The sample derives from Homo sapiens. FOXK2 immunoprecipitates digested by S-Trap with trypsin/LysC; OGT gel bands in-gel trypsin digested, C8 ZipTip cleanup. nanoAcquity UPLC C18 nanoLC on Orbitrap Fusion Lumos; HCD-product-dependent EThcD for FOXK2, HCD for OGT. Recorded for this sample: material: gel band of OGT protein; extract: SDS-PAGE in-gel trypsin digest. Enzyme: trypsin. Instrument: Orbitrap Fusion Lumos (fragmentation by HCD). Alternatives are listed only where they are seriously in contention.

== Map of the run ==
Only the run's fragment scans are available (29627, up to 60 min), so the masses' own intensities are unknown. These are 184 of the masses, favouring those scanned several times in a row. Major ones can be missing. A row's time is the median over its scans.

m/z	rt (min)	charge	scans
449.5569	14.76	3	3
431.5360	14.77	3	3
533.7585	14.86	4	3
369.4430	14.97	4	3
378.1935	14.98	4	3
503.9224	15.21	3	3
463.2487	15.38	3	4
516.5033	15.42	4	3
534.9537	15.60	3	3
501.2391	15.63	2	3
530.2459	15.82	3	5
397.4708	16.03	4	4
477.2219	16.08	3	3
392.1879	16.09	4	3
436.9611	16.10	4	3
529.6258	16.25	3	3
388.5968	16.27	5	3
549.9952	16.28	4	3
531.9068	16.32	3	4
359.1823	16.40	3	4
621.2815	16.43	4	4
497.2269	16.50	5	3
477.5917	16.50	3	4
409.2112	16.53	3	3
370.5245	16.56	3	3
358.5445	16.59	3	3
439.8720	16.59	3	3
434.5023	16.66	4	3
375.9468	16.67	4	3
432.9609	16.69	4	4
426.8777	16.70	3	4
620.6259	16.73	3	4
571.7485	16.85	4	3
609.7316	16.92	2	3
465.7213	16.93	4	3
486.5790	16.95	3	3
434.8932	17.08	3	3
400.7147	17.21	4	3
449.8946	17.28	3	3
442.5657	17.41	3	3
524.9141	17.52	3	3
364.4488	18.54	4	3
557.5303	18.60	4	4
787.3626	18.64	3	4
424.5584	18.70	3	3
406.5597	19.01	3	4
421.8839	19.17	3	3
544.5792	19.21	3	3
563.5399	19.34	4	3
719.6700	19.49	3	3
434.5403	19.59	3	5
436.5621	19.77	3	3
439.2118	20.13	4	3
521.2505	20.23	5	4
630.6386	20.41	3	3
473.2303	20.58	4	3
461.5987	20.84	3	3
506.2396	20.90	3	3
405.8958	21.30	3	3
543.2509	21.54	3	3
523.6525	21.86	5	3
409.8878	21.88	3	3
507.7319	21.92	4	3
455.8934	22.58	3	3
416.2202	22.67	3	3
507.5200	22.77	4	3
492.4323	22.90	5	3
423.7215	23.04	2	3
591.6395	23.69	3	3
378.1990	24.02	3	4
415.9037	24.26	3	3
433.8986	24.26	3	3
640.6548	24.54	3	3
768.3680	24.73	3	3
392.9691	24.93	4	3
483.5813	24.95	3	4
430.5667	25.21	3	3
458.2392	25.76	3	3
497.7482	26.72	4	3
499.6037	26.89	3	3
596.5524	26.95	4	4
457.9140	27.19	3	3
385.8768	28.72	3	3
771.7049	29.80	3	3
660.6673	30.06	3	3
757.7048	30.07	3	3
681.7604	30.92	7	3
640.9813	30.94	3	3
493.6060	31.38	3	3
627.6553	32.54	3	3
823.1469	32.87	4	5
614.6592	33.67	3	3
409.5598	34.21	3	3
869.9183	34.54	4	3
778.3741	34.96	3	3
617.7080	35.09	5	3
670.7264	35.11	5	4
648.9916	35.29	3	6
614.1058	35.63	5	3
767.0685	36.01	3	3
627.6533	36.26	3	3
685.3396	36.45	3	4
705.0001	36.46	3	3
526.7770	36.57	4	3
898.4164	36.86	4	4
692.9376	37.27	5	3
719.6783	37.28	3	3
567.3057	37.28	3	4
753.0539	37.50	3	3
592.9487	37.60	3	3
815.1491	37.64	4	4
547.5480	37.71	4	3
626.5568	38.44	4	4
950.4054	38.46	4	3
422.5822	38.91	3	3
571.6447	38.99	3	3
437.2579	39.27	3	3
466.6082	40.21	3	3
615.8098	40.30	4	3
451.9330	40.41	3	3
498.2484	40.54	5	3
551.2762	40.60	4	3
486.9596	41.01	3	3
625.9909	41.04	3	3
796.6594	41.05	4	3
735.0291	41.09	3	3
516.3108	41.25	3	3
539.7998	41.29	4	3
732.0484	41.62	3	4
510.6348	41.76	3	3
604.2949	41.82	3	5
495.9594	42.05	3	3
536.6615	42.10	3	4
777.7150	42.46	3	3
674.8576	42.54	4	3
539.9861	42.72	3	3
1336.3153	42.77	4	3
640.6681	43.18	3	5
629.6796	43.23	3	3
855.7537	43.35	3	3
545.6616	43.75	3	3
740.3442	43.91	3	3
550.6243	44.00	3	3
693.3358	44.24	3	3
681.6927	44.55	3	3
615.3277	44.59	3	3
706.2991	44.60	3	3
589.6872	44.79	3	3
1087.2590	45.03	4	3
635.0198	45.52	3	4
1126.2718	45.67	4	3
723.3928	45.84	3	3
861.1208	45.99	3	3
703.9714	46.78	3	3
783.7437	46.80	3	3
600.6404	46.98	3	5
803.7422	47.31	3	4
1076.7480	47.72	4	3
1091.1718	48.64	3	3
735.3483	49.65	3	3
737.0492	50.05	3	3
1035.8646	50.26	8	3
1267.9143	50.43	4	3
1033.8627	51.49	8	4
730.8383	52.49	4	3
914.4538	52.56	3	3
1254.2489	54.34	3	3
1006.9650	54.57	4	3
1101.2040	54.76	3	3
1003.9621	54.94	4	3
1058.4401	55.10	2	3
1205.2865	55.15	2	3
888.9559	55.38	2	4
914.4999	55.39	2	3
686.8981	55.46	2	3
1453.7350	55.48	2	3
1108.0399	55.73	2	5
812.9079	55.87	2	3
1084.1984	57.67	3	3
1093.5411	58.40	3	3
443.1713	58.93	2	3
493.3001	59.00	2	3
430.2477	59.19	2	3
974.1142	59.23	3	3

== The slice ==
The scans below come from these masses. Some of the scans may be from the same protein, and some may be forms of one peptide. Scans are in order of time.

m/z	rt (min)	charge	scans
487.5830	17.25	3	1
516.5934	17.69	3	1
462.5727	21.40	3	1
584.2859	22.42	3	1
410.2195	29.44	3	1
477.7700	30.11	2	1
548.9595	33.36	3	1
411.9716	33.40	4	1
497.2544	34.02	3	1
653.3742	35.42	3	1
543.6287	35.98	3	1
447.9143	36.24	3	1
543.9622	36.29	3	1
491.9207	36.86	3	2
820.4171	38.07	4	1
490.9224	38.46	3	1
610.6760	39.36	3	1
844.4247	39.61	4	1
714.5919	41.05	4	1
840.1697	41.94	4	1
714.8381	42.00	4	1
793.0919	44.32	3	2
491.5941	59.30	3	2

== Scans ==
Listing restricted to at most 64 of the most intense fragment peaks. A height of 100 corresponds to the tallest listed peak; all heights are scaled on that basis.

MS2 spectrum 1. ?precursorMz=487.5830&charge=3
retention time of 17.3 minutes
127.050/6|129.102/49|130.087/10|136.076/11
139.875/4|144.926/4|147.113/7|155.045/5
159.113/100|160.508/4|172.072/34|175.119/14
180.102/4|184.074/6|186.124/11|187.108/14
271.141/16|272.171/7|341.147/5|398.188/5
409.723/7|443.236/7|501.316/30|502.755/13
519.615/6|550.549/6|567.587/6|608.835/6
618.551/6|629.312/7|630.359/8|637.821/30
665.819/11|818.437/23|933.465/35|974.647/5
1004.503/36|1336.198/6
ID: SVGNVADSTEPTKR, probability 99%
Peak assignments:
* 159.11 = a2
* 1004.50 = y9
* 933.47 = y8
* 172.07 = internal GN
* 637.82 = y12^2
* 501.32 = y4
* 818.44 = y7
* 271.14 = internal VGN
* 175.12 = y1
* 187.11 = b2
* 502.76 = y9^2
* 630.36 = y5
* 629.31 = y12-17^2
* 409.72 = y7^2
* 341.15 = b4-17

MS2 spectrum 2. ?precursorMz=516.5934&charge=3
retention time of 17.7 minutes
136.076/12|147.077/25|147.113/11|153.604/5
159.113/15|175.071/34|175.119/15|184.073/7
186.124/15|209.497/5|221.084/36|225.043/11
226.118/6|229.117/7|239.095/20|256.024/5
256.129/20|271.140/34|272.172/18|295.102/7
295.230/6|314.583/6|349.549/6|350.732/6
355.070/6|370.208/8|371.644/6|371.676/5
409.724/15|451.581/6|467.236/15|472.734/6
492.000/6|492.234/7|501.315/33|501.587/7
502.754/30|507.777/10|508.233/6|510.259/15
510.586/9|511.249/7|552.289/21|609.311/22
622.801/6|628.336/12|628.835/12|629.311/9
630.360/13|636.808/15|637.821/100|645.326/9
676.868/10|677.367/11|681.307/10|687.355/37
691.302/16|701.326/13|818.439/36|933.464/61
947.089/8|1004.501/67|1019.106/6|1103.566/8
Relative to scan 1, this peptide measures about 87.03 Da heavier. Recurring here: that scan's y4, y5, y7, y7^2, y8, y9, y9^2 and y12^2.
ID: SSVGNVADSTEPTKR, probability 99%
Peak assignments:
* 637.82 = y12^2
* 1004.50 = y9
* 933.46 = y8
* 687.36 = y13^2
* 818.44 = y7
* 271.14 = internal VGN
* 175.07 = b2
* 501.32 = y4
* 502.75 = y9^2
* 147.08 = a2
* 609.31 = y11^2
* 552.29 = y10^2
* 256.13 = b3-18
* 467.24 = y8^2
* 175.12 = y1
* 409.72 = y7^2
* 630.36 = y5
* 629.31 = y12-17^2
* 510.59 = p-18^3
* 370.21 = internal VGNV
* 1103.57 = y10

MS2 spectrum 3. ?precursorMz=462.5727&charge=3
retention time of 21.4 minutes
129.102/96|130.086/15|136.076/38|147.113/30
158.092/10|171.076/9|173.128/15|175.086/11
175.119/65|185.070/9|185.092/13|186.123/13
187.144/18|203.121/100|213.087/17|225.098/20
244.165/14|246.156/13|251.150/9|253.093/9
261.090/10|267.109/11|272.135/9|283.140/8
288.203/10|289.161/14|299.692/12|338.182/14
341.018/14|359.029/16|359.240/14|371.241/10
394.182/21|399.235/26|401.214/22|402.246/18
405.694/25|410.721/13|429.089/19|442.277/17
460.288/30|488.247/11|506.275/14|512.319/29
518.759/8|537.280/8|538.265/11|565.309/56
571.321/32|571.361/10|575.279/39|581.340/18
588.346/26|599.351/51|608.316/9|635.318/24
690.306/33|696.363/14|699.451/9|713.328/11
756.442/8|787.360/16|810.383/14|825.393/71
ID: RLEISPDSSPER, probability 99%
Peak assignments:
* 175.12 = y1
* 599.35 = b5
* 575.28 = y5
* 690.31 = y6
* 512.32 = b4
* 399.24 = b3
* 401.21 = y3
* 394.18 = y7^2
* 581.34 = b5-18
* 787.36 = y7
* 488.25 = y4
* 158.09 = y1-17
* 371.24 = a3
Likely also present: TKDHTLVQTIAR/3 at m/z 461.60, with y2 246.16, y3 359.24, y4 460.29, y5 588.35, b6 696.36

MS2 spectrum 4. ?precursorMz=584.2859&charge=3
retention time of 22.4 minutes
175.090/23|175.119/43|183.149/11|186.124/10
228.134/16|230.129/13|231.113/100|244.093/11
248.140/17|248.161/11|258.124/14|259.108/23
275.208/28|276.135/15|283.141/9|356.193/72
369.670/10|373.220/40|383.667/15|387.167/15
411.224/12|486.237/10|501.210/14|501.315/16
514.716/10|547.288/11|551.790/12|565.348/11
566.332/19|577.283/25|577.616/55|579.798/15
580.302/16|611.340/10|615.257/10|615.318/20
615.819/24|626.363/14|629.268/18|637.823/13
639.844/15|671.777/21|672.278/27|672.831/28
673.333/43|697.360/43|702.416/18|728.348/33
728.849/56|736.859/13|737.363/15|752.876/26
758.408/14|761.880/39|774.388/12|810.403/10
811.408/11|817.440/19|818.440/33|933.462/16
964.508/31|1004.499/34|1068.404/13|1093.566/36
ID: MASSVGNVADSTEPTKR selected as M+1, probability 90%
Peak assignments:
* 175.12 = y1
* 1004.50 = y9
* 728.35 = b8-18
* 818.44 = y7
* 175.09 = a2
* 629.27 = b7-18
* 933.46 = y8
* 501.32 = y4
* 637.82 = y12^2
* 774.39 = y15^2

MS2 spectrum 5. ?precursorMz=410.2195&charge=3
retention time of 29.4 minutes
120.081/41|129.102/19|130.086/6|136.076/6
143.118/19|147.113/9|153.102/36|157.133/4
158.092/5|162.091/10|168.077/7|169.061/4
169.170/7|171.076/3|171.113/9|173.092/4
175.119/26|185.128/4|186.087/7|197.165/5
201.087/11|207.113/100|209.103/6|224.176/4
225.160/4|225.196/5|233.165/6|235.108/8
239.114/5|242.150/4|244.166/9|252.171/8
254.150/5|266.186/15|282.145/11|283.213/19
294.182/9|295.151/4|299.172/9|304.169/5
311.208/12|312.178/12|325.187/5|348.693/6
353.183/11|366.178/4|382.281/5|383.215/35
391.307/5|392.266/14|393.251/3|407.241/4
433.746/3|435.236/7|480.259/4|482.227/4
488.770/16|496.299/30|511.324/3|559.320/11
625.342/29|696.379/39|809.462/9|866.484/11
ID: SFQGLAELAHR, probability 99%
Peak assignments:
* 207.11 = a2
* 120.08 = immonium F
* 696.38 = y6
* 383.22 = y3
* 496.30 = y4
* 625.34 = y5
* 175.12 = y1
* 143.12 = internal GL-28
* 488.77 = y9-18^2
* 312.18 = y2
* 201.09 = internal AE
* 866.48 = y8
* 299.17 = internal QGL
* 809.46 = y7
* 171.11 = internal GL
* 235.11 = b2
* 186.09 = internal QG
* 348.69 = y6^2
* 209.10 = internal AH
* 304.17 = y5-18^2
* 158.09 = y1-17
* 173.09 = internal AE-28
* 295.15 = y2-17
* 157.13 = internal LA-28
* 242.15 = internal GLA
* 185.13 = internal LA
* 433.75 = y8^2

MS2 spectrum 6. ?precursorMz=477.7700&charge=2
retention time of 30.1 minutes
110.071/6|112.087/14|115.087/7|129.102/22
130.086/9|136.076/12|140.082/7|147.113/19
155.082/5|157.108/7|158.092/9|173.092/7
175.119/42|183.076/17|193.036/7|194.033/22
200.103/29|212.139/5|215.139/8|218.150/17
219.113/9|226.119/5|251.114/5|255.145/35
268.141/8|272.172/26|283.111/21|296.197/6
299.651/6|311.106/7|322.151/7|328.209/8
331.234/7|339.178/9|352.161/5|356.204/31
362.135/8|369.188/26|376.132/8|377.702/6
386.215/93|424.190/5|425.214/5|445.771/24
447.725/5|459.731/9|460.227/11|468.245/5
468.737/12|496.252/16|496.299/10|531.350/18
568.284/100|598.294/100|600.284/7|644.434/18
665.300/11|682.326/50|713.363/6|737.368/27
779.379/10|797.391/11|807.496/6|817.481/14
ID: M[Oxidation]YLSLIAK, probability 90%
Peak assignments:
* 445.77 = p-64^2
* 129.10 = y1-18
* 283.11 = a2
* 147.11 = y1
* 531.35 = y5
* 644.43 = y6
* 218.15 = y2
* 136.08 = immonium Y
* 130.09 = y1-17
* 331.23 = y3
* 311.11 = b2
* 807.50 = y7
* 424.19 = b3

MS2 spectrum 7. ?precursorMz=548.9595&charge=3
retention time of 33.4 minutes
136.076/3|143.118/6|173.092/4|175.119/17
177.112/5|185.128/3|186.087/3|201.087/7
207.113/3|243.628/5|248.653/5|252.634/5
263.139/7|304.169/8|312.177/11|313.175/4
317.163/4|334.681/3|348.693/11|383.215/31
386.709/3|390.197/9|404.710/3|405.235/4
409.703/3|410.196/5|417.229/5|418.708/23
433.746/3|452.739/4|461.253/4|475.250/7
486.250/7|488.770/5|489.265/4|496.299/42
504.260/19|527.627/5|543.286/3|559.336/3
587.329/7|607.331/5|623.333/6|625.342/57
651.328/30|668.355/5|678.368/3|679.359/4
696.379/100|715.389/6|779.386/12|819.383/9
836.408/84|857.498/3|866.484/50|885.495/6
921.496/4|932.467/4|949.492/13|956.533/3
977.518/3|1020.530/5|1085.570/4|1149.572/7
Relative to scan 5, the neutral mass is about 416.22 Da heavier. Shared peaks include that scan's y2, y3, y4, y5, y6, y6^2, y8 and y8^2. Moved by the same mass: that scan's b2 to 651.33 (b5 here).
ID: RM[Oxidation]LSFQGLAELAHR, probability 99%
Peak assignments:
* 696.38 = y6
* 836.41 = b7
* 625.34 = y5
* 866.48 = y8
* 496.30 = y4
* 383.22 = y3
* 651.33 = b5
* 418.71 = b7^2
* 504.26 = b4
* 175.12 = y1
* 949.49 = b8
* 779.39 = b6
* 348.69 = y6^2
* 312.18 = y2
* 819.38 = b7-17
* 390.20 = b6^2
* 304.17 = y5-18^2
* 1149.57 = b10
* 587.33 = b5-64
* 475.25 = b8^2
* 201.09 = internal AE
* 486.25 = b4-18
* 885.50 = b8-64
* 715.39 = b6-64
* 623.33 = a5
* 417.23 = b3
* 248.65 = y4^2
* 1020.53 = b9
* 243.63 = b4-18^2
* 252.63 = b4^2
* 410.20 = b7-17^2
* 488.77 = y9-18^2
* 527.63 = p-64^3
* 607.33 = y5-18
* 317.16 = b5-18^2
* 932.47 = b8-17
* 489.27 = y9-17^2
* 921.50 = a8
* 173.09 = internal AE-28
* 405.24 = y7^2
* 1085.57 = b10-64
* 679.36 = y6-17
* 313.18 = y5^2
* 678.37 = y6-18
* 433.75 = y8^2
* 977.52 = y9-17
* 186.09 = internal QG
* 956.53 = b9-64
* 185.13 = internal LA
* 543.29 = p-17^3
* 409.70 = b7-18^2

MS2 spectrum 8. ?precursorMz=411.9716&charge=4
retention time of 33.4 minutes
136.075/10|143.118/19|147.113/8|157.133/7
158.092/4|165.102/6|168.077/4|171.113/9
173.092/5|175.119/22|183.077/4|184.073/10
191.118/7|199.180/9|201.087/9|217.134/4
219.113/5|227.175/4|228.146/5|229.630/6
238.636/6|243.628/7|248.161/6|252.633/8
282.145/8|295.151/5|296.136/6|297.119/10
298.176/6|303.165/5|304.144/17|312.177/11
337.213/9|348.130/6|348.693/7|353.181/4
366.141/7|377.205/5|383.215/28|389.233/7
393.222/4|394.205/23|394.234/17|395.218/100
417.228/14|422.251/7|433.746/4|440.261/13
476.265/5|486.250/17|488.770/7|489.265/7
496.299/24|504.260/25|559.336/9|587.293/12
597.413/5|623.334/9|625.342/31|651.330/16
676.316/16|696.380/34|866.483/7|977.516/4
The same neutral mass as scan 7, in a different charge state and at about the same time. Shared peaks include scan 7's y2, y3, y4, y5, y6, y6^2, y8 and y8^2.
ID: RM[Oxidation]LSFQGLAELAHR, probability 99%
Peak assignments:
* 696.38 = y6
* 625.34 = y5
* 383.22 = y3
* 504.26 = b4
* 496.30 = y4
* 175.12 = y1
* 143.12 = internal GL-28
* 486.25 = b4-18
* 304.14 = b2
* 651.33 = b5
* 417.23 = b3
* 440.26 = b4-64
* 312.18 = y2
* 171.11 = internal GL
* 623.33 = a5
* 201.09 = internal AE
* 252.63 = b4^2
* 489.27 = y9-17^2
* 488.77 = y9-18^2
* 389.23 = a3
* 866.48 = y8
* 243.63 = b4-18^2
* 348.69 = y6^2
* 173.09 = internal AE-28
* 295.15 = y2-17
* 476.27 = a4
* 183.08 = internal AE-18
* 158.09 = y1-17
* 433.75 = y8^2
* 977.52 = y9-17

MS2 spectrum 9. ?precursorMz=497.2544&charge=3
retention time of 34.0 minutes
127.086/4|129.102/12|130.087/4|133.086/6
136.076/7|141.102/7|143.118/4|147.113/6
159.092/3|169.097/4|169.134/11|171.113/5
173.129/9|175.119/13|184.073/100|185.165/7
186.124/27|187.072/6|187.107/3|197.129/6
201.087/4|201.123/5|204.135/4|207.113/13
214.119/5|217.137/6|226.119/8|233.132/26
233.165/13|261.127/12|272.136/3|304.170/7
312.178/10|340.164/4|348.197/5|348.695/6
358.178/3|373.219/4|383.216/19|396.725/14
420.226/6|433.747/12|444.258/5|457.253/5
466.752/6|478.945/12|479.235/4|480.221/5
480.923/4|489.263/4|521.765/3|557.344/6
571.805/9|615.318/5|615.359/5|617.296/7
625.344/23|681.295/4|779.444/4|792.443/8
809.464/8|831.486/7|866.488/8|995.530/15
Relative to scan 7, the neutral mass is about 155.12 Da lighter. Recurring here: scan 7's y1, y2, y3, y5, y6^2, y8 and y8^2. Moved by the same mass: scan 7's b7 to 681.30 (b6 here).
ID: M[Oxidation]LSFQ[Deamidated]GLAELAHR, probability 99%
Peak assignments:
* 233.13 = a2
* 625.34 = y5
* 383.22 = y3
* 995.53 = y9
* 396.73 = y7-17^2
* 175.12 = y1
* 433.75 = y8^2
* 261.13 = b2
* 312.18 = y2
* 571.81 = y10^2
* 866.49 = y8
* 809.46 = y7
* 792.44 = y7-17
* 304.17 = y5-18^2
* 617.30 = b6-64
* 348.70 = y6^2
* 197.13 = b2-64
* 615.32 = y11^2
* 681.30 = b6
* 489.26 = y9-18^2

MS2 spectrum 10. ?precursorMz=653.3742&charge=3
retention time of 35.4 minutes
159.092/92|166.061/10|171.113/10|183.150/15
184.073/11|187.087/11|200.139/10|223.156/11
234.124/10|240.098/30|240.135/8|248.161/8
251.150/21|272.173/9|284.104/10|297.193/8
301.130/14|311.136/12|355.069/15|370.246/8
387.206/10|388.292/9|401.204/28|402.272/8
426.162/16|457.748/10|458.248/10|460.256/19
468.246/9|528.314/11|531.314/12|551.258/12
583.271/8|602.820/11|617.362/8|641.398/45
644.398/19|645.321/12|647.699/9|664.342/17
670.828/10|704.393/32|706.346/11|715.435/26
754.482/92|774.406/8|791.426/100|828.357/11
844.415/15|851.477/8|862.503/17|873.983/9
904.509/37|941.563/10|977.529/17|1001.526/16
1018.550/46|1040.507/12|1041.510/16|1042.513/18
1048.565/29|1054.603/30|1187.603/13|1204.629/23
ID: KQITGLLWNLSSNDKLK, probability 99%
Peak assignments:
* 791.43 = y7
* 159.09 = immonium W
* 754.48 = b7
* 1018.55 = y9
* 641.40 = b6
* 904.51 = y8
* 704.39 = y6
* 1054.60 = b9
* 1204.63 = y10
* 1001.53 = y9-17
* 301.13 = internal WN
* 1187.60 = y10-17
* 528.31 = b5
* 602.82 = y10^2
* 171.11 = internal GL
* 647.70 = p-17^3
* 388.29 = y3
* 240.14 = b2-17
* 370.25 = b3
* 774.41 = y7-17
* 851.48 = y15^2
* 617.36 = y5

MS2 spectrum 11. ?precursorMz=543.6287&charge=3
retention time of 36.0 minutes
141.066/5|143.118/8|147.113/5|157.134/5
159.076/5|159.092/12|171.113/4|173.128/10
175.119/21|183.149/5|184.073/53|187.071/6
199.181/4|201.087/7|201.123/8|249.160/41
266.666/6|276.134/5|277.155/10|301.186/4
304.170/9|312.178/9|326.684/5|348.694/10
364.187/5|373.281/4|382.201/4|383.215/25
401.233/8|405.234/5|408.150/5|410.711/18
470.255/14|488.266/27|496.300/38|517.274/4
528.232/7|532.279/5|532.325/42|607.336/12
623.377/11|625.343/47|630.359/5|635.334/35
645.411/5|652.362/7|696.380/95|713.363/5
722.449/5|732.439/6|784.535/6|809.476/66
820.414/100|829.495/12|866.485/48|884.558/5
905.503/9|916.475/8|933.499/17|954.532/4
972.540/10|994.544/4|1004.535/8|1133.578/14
Compared with scan 7, the neutral mass is about 15.99 Da lighter. Recurring here: scan 7's y2, y3, y4, y5, y6, y6^2, y7^2 and y8. Moved by the same mass, divided by the ion's charge: scan 7's b3 to 401.23, b4 to 488.27, b5 to 635.33, b6^2 to 382.20, b7 to 820.41.
ID: RMLSFQGLAELAHR, probability 99%
Peak assignments:
* 820.41 = b7
* 696.38 = y6
* 866.49 = y8
* 625.34 = y5
* 496.30 = y4
* 635.33 = b5
* 488.27 = b4
* 383.22 = y3
* 175.12 = y1
* 410.71 = b7^2
* 933.50 = b8
* 1133.58 = b10
* 470.26 = b4-18
* 607.34 = y5-18
* 348.69 = y6^2
* 312.18 = y2
* 304.17 = y5-18^2
* 905.50 = a8
* 1004.54 = b9
* 201.12 = b3^2
* 143.12 = internal GL-28
* 401.23 = b3
* 916.48 = b8-17
* 201.09 = internal AE
* 405.23 = y7^2
* 276.13 = internal FQ
* 171.11 = internal GL
* 994.54 = y9
* 382.20 = b6^2

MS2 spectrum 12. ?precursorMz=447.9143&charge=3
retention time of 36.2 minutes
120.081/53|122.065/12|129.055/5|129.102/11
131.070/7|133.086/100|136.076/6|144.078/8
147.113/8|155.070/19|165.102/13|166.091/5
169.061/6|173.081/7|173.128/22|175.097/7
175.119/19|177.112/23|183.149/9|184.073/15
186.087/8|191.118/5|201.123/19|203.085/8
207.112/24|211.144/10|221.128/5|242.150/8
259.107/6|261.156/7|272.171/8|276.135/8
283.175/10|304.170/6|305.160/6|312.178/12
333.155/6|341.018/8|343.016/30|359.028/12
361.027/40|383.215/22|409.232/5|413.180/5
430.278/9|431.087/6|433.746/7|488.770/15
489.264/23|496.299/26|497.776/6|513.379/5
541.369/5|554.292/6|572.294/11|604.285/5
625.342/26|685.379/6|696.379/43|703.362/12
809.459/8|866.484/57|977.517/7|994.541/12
Against scan 5, the neutral mass is about 113.08 Da heavier. Shared peaks include scan 5's y2, y3, y4, y5, y6, y7, y8 and y8^2.
ID: LSFQGLAELAHR, probability 99%
Peak assignments:
* 866.48 = y8
* 120.08 = immonium F
* 696.38 = y6
* 625.34 = y5
* 496.30 = y4
* 489.26 = y9-17^2
* 173.13 = a2
* 383.22 = y3
* 175.12 = y1
* 201.12 = b2
* 488.77 = y9-18^2
* 312.18 = y2
* 994.54 = y9
* 242.15 = internal GLA
* 809.46 = y7
* 276.14 = internal FQ
* 186.09 = internal QG
* 433.75 = y8^2
* 977.52 = y9-17
* 333.16 = internal FQG
* 497.78 = y9^2
* 304.17 = y5-18^2

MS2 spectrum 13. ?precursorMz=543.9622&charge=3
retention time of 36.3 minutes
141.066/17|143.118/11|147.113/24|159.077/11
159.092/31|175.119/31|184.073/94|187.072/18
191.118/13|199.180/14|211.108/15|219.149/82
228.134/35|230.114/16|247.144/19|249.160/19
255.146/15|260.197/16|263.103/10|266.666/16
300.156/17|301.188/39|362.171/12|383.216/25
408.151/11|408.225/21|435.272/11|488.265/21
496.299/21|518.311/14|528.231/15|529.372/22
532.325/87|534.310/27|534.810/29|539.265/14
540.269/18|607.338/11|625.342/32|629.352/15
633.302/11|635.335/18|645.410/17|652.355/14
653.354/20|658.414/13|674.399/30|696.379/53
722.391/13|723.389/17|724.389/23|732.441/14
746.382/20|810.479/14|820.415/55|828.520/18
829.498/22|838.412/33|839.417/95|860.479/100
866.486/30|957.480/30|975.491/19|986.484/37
ID: RMLSFQGLAELAHR selected as M+1, probability 99%
Peak assignments:
* 820.42 = b7
* 696.38 = y6
* 625.34 = y5
* 175.12 = y1
* 866.49 = y8
* 383.22 = y3
* 488.27 = b4
* 496.30 = y4
* 635.34 = b5
* 607.34 = y5-18

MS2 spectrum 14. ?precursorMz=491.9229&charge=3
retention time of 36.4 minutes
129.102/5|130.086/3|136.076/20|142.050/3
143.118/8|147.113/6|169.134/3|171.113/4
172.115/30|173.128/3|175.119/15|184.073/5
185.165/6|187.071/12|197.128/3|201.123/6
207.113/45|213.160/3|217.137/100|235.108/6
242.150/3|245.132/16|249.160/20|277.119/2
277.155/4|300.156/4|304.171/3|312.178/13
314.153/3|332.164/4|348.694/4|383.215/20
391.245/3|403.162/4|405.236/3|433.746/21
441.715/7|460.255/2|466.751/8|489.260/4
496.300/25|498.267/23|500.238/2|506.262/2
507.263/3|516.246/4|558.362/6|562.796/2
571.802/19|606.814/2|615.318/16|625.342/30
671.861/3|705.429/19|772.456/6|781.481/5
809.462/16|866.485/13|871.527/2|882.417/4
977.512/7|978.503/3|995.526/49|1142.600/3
Relative to scan 9, the neutral mass is about 15.99 Da lighter. Shared peaks include that scan's y5, y6^2, y7, y8, y8^2, y9, y10^2 and y11^2. Shifted by that mass: that scan's b2 to 245.13.
ID: MLSFQ[Deamidated]GLAELAHR, probability 99%
Peak assignments:
* 217.14 = a2
* 995.53 = y9
* 207.11 = internal SF-28
* 625.34 = y5
* 496.30 = y4
* 498.27 = y9^2
* 433.75 = y8^2
* 383.22 = y3
* 571.80 = y10^2
* 809.46 = y7
* 245.13 = b2
* 615.32 = y11^2
* 175.12 = y1
* 312.18 = y2
* 866.49 = y8
* 187.07 = internal Q[Deamidated]G
* 143.12 = internal GL-28
* 977.51 = y9-18
* 201.12 = internal LS
* 235.11 = internal SF
* 348.69 = y6^2
* 332.16 = b3
* 489.26 = y9-18^2
* 300.16 = internal Q[Deamidated]GL
* 171.11 = internal GL
* 173.13 = internal LS-28
* 671.86 = y12^2
* 314.15 = b3-18
* 242.15 = internal GLA
* 304.17 = a3
* 978.50 = y9-17
* 405.24 = y7^2
* 1142.60 = y10
* 562.80 = y10-18^2
* 277.12 = internal FQ[Deamidated]

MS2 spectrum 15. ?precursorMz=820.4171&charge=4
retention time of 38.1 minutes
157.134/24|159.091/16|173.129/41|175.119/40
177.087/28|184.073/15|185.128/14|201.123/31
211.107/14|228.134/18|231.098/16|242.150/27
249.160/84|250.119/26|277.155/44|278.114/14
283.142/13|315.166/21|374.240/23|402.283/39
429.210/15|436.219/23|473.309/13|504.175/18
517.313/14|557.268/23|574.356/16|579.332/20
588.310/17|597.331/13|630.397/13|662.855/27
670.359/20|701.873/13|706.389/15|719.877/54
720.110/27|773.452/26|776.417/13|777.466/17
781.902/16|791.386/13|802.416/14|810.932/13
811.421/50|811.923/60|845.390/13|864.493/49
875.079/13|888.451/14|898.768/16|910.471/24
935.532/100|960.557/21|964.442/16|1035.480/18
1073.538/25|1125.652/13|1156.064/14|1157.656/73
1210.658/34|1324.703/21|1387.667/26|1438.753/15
ID: NYTQEASLGALQNLTAGSGPM[Oxidation]PTSVAQTVVQK selected as M+1, probability 90%
Peak assignments:
* 1157.66 = y11
* 250.12 = a2
* 773.45 = y7
* 374.24 = y3
* 579.33 = y11^2
* 1035.48 = b10
* 964.44 = b9
* 574.36 = y5
* 278.11 = b2
* 473.31 = y4

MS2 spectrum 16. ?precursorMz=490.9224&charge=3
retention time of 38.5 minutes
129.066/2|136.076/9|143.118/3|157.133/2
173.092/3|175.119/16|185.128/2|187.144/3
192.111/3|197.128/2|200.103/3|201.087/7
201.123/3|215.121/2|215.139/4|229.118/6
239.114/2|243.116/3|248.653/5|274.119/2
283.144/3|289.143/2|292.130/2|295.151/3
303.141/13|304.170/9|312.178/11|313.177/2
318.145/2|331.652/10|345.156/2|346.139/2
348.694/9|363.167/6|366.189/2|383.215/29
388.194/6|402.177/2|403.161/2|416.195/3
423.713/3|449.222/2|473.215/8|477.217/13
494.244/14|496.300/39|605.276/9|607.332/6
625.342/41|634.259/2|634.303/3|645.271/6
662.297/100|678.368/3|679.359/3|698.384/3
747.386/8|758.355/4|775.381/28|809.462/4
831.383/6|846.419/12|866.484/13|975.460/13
Against scan 9, the neutral mass is about 19.00 Da lighter. The peaks in common include scan 9's y1, y2, y3, y5, y6^2, y7 and y8. Moved by the same mass: that scan's b6 to 662.30.
ID: M[Oxidation]LS[Dehydrated]FQGLAELAHR, probability 80%
Peak assignments:
* 662.30 = b6
* 625.34 = y5
* 496.30 = y4
* 383.22 = y3
* 775.38 = b7
* 175.12 = y1
* 975.46 = b9
* 866.48 = y8
* 477.22 = b4
* 846.42 = b8
* 312.18 = y2
* 304.17 = y5-18^2
* 605.28 = b5
* 348.69 = y6^2
* 747.39 = a7
* 201.09 = internal AE
* 645.27 = b6-17
* 607.33 = y5-18
* 248.65 = y4^2
* 809.46 = y7
* 758.36 = b7-17
* 173.09 = internal AE-28
* 678.37 = y6-18
* 679.36 = y6-17
* 634.30 = a6
* 243.12 = b2-18
* 192.11 = y3^2
* 295.15 = y2-17
* 366.19 = y3-17
* 313.18 = y5^2
* 345.16 = internal S[Dehydrated]FQ
* 157.13 = internal LA-28
* 185.13 = internal LA
* 402.18 = internal S[Dehydrated]FQG
* 449.22 = a4
* 197.13 = b2-64

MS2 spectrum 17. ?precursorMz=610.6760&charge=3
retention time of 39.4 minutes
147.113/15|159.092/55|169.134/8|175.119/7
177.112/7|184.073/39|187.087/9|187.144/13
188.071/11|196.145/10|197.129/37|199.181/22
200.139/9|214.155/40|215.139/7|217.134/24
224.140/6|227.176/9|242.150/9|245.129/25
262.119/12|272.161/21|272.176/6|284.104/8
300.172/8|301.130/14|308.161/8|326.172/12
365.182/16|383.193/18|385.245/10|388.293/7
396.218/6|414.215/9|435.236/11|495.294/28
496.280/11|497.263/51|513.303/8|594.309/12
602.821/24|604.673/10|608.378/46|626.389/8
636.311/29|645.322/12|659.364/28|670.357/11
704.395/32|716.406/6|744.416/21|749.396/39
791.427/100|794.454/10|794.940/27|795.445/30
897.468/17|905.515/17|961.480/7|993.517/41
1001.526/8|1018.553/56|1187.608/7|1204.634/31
Compared with scan 10, this peptide measures about 128.09 Da lighter. Shared peaks include scan 10's y3, y6, y7, y9, y10 and y10^2. Shifted by that mass: scan 10's b3 to 242.15 (b2 here), b6 to 513.30 (b5 here), b7 to 626.39 (b6 here).
ID: QITGLLWNLSSNDKLK, probability 99%
Peak assignments:
* 791.43 = y7
* 1018.55 = y9
* 159.09 = immonium W
* 608.38 = b6-18
* 214.16 = a2
* 197.13 = internal IT-18
* 704.40 = y6
* 1204.63 = y10
* 795.45 = b7-17
* 495.29 = b5-18
* 659.36 = y11^2
* 794.94 = y14^2
* 602.82 = y10^2
* 199.18 = internal LL-28
* 272.16 = internal ITG
* 744.42 = y13^2
* 383.19 = b4-17
* 147.11 = y1
* 301.13 = internal WN
* 187.14 = internal IT-28
* 594.31 = y10-17^2
* 326.17 = b3-17
* 496.28 = b5-17
* 604.67 = p-18^3
* 794.45 = b7-18
* 385.25 = internal ITGL
* 242.15 = b2
* 227.18 = internal LL
* 414.22 = internal LWN
* 1001.53 = y9-17
* 300.17 = internal LW
* 626.39 = b6
* 513.30 = b5
* 1187.61 = y10-17
* 388.29 = y3
* 215.14 = internal IT
* 396.22 = y7^2
* 224.14 = b2-18
* 272.18 = internal LW-28

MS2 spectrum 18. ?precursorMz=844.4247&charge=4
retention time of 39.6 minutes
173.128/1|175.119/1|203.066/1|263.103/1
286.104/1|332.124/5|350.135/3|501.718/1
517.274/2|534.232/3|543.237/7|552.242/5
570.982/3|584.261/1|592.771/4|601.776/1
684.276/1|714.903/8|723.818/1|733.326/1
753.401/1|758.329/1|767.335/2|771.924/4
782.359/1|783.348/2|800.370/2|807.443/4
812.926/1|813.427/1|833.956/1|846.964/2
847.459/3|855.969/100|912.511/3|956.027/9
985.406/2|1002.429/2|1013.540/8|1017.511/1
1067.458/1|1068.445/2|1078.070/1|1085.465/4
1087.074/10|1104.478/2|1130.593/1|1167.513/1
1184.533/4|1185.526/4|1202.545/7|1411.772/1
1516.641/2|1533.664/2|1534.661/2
ID: QYQHGSVSDTVFDSIPANPALLTYPRPGTSR, probability 90%
Peak assignments:
* 855.97 = y16^2
* 1087.07 = y20^2
* 956.03 = y18^2
* 714.90 = y13^2
* 1013.54 = y19^2
* 543.24 = b10-18^2
* 1202.55 = b11
* 332.12 = internal FDS-18
* 552.24 = b10^2
* 1185.53 = b11-17
* 1085.47 = b10-18
* 771.92 = y14^2
* 807.44 = y15^2
* 592.77 = b11-18^2
* 1184.53 = b11-18
* 847.46 = y16-17^2
* 912.51 = y17^2
* 570.98 = y16^3
* 350.14 = internal FDS
* 767.34 = b14-18^2
* 800.37 = b7
* 1534.66 = b14-18 iso1
* 1533.66 = b14-18
* 783.35 = b7-17
* 1002.43 = b9
* 985.41 = b9-17
* 846.96 = y16-18^2
* 517.27 = y5
* 263.10 = internal FD
* 1017.51 = y9-17
* 1411.77 = y13-17
* 1078.07 = y20-18^2
* 601.78 = b11^2
* 753.40 = y7-17
* 501.72 = b9^2
* 723.82 = b13-18^2
* 175.12 = y1
* 782.36 = b7-18
* 684.28 = b6-17
* 203.07 = internal SD
* 1130.59 = y10-17

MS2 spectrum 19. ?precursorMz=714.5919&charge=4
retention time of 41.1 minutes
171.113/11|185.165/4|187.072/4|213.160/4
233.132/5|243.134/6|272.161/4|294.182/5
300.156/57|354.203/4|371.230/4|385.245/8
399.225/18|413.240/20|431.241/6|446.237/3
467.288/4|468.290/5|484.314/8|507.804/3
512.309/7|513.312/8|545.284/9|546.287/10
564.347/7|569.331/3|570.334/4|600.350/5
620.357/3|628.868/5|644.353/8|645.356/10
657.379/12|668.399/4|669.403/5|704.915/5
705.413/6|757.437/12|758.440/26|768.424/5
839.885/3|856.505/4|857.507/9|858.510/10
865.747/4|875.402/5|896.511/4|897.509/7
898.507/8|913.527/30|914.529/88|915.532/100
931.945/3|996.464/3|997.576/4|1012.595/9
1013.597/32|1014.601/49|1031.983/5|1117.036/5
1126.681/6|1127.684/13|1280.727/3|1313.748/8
ID: M[Oxidation]LSFQGLAELAHREYQAGDFEAAER, probability 90%
Peak assignments:
* 1031.98 = y18^2
* 233.13 = a2
* 875.40 = y15^2
* 1117.04 = y20^2
* 865.75 = y23^3
* 446.24 = y4
* 996.46 = y17^2
* 931.95 = y16^2
* 839.89 = y14^2

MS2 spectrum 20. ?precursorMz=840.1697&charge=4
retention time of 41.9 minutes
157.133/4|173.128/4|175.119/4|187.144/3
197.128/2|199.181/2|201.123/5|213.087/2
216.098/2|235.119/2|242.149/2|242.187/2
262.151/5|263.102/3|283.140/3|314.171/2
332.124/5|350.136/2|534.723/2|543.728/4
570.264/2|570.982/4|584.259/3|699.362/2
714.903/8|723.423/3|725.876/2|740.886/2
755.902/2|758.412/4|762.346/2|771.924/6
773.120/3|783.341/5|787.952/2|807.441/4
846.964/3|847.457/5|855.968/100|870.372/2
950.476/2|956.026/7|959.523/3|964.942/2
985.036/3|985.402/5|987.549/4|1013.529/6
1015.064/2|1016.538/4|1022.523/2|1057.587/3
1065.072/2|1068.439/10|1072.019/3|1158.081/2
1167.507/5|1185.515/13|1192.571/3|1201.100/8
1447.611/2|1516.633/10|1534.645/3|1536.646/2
Relative to scan 18, the neutral mass is about 17.02 Da lighter. Recurring here: scan 18's y1, y13^2, y14^2, y15^2, y16^2, y16^3, y18^2 and y19^2. Moved by the same mass, divided by the ion's charge: that scan's b7 to 783.34, b9 to 985.40, b10^2 to 543.73, b11 to 1185.52.
ID: [Gln->pyro-Glu]-QYQHGSVSDTVFDSIPANPALLTYPRPGTSR, probability 90%
Peak assignments:
* 855.97 = y16^2
* 1185.52 = b11
* 1068.44 = b10-18
* 1516.63 = b14-18
* 714.90 = y13^2
* 956.03 = y18^2
* 771.92 = y14^2
* 1013.53 = y19^2
* 1167.51 = b11-18
* 783.34 = b7
* 332.12 = internal FDS-18
* 262.15 = y2
* 985.40 = b9
* 847.46 = y16-17^2
* 201.12 = internal TV
* 543.73 = b10^2
* 570.98 = y16^3
* 173.13 = internal TV-28
* 807.44 = y15^2
* 175.12 = y1
* 1534.65 = b14
* 283.14 = internal PAN
* 846.96 = y16-18^2
* 263.10 = internal FD
* 584.26 = b11-18^2
* 1447.61 = b13
* 350.14 = internal FDS
* 870.37 = b8
* 534.72 = b10-18^2

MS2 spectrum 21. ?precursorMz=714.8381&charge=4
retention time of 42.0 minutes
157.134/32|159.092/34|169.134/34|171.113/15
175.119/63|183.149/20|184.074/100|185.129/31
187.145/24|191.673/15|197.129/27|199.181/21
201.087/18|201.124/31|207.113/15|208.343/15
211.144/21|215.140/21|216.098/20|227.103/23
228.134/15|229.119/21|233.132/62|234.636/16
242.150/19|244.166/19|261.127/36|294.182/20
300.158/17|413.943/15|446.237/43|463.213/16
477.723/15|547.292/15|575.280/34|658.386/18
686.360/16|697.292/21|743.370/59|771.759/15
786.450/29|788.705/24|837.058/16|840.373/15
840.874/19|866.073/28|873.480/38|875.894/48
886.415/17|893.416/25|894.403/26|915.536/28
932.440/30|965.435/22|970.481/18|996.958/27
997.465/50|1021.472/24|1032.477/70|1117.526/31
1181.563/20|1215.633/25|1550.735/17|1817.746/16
Relative to scan 19, the neutral mass is about 0.98 Da heavier. The peaks in common include that scan's y4. Moved by the same mass, divided by the ion's charge: scan 19's y14^2 to 840.37, y15^2 to 875.89, y16^2 to 932.44, y17^2 to 996.96, y18^2 to 1032.48.
ID: M[Oxidation]LSFQGLAELAHREYQ[Deamidated]AGDFEAAER, probability 95%
Peak assignments:
* 1032.48 = y18^2
* 175.12 = y1
* 233.13 = a2
* 997.47 = y17^2 iso1
* 875.89 = y15^2
* 446.24 = y4
* 261.13 = b2
* 575.28 = y5
* 1117.53 = y20^2
* 932.44 = y16^2
* 866.07 = y23^3
* 197.13 = b2-64
* 996.96 = y17^2
* 894.40 = y8
* 965.44 = y9
* 1181.56 = y21^2
* 840.87 = y14^2 iso1
* 242.15 = internal GLA
* 837.06 = y22^3
* 840.37 = y14^2

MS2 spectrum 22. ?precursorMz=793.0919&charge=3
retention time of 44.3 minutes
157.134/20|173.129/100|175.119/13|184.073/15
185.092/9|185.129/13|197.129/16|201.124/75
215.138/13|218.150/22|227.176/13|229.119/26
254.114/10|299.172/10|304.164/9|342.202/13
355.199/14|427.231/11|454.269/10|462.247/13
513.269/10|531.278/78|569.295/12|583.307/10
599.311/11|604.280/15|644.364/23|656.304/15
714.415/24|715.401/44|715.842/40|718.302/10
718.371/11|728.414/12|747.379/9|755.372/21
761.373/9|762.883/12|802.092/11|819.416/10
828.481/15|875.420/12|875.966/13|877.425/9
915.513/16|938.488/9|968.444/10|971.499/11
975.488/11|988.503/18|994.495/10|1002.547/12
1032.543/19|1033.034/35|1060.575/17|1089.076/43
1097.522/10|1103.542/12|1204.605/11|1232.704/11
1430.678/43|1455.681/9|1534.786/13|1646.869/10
ID: no confident match

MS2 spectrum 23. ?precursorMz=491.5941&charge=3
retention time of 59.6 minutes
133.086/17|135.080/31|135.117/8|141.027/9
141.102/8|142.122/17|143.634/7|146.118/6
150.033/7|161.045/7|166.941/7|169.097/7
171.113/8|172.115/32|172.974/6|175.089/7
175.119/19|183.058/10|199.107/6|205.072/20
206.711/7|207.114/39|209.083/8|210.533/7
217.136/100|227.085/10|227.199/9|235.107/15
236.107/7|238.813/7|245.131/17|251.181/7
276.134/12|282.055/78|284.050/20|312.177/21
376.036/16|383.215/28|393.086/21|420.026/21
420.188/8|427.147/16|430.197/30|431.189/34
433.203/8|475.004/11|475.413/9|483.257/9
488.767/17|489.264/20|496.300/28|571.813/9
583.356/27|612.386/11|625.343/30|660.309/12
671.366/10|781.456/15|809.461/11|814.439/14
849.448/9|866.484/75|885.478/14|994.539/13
Relative to scan 14, the neutral mass is about 0.99 Da lighter. Recurring here: that scan's b2, y1, y2, y3, y4, y5, y7 and y8. Moved by the same mass, divided by the ion's charge: scan 14's y9 to 994.54, y12^2 to 671.37.
ID: MLSFQGLAELAHR, probability 99%
Peak assignments:
* 217.14 = a2
* 866.48 = y8
* 625.34 = y5
* 496.30 = y4
* 383.22 = y3
* 312.18 = y2
* 489.26 = y9-17^2
* 175.12 = y1
* 245.13 = b2
* 488.77 = y9-18^2
* 994.54 = y9
* 809.46 = y7
* 671.37 = y12^2
* 420.19 = internal SFQG

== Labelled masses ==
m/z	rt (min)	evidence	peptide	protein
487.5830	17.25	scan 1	SVGNVADSTEPTKR	OGT
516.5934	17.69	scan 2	SSVGNVADSTEPTKR	OGT
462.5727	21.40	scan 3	RLEISPDSSPER	PKP2
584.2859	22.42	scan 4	MASSVGNVADSTEPTKR selected as M+1	OGT
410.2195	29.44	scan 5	SFQGLAELAHR	OGT
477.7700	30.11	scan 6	M[Oxidation]YLSLIAK	PKP2
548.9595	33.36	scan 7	RM[Oxidation]LSFQGLAELAHR	OGT
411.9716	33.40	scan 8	RM[Oxidation]LSFQGLAELAHR	OGT
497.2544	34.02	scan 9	M[Oxidation]LSFQ[Deamidated]GLAELAHR	OGT
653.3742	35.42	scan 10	KQITGLLWNLSSNDKLK	a variant or close relative of PKP2
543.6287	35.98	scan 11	RMLSFQGLAELAHR	OGT
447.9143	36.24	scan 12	LSFQGLAELAHR	OGT
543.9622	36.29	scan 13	RMLSFQGLAELAHR selected as M+1	OGT
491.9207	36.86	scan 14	MLSFQ[Deamidated]GLAELAHR	OGT
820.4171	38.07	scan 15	NYTQEASLGALQNLTAGSGPM[Oxidation]PTSVAQTVVQK selected as M+1	PKP2
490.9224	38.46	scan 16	M[Oxidation]LS[Dehydrated]FQGLAELAHR (uncertain)	OGT, if the peptide is right
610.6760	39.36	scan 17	QITGLLWNLSSNDKLK	a variant or close relative of PKP2
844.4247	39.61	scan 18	QYQHGSVSDTVFDSIPANPALLTYPRPGTSR	PKP2
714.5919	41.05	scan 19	M[Oxidation]LSFQGLAELAHREYQAGDFEAAER	OGT
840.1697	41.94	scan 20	[Gln->pyro-Glu]-QYQHGSVSDTVFDSIPANPALLTYPRPGTSR	PKP2
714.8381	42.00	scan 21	M[Oxidation]LSFQGLAELAHREYQ[Deamidated]AGDFEAAER	OGT
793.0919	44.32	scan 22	unassigned	-
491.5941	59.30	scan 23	MLSFQGLAELAHR	OGT

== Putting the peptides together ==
- Scans 1, 2, 4, 5, 7, 8, 9, 11, 12, 13, 14, 19, 21 and 23: 8 peptides of UDP-N-acetylglucosamine--peptide N-acetylglucosaminyltransferase 110 kDa subunit (OGT, O15294). These scans cover residues 1-42 of its 1046 residues. Scan 16 may belong here too.
- Scans 3, 6, 10, 15, 17, 18 and 20: 6 peptides of Plakophilin-2 (PKP2, Q99959) or of its close relatives.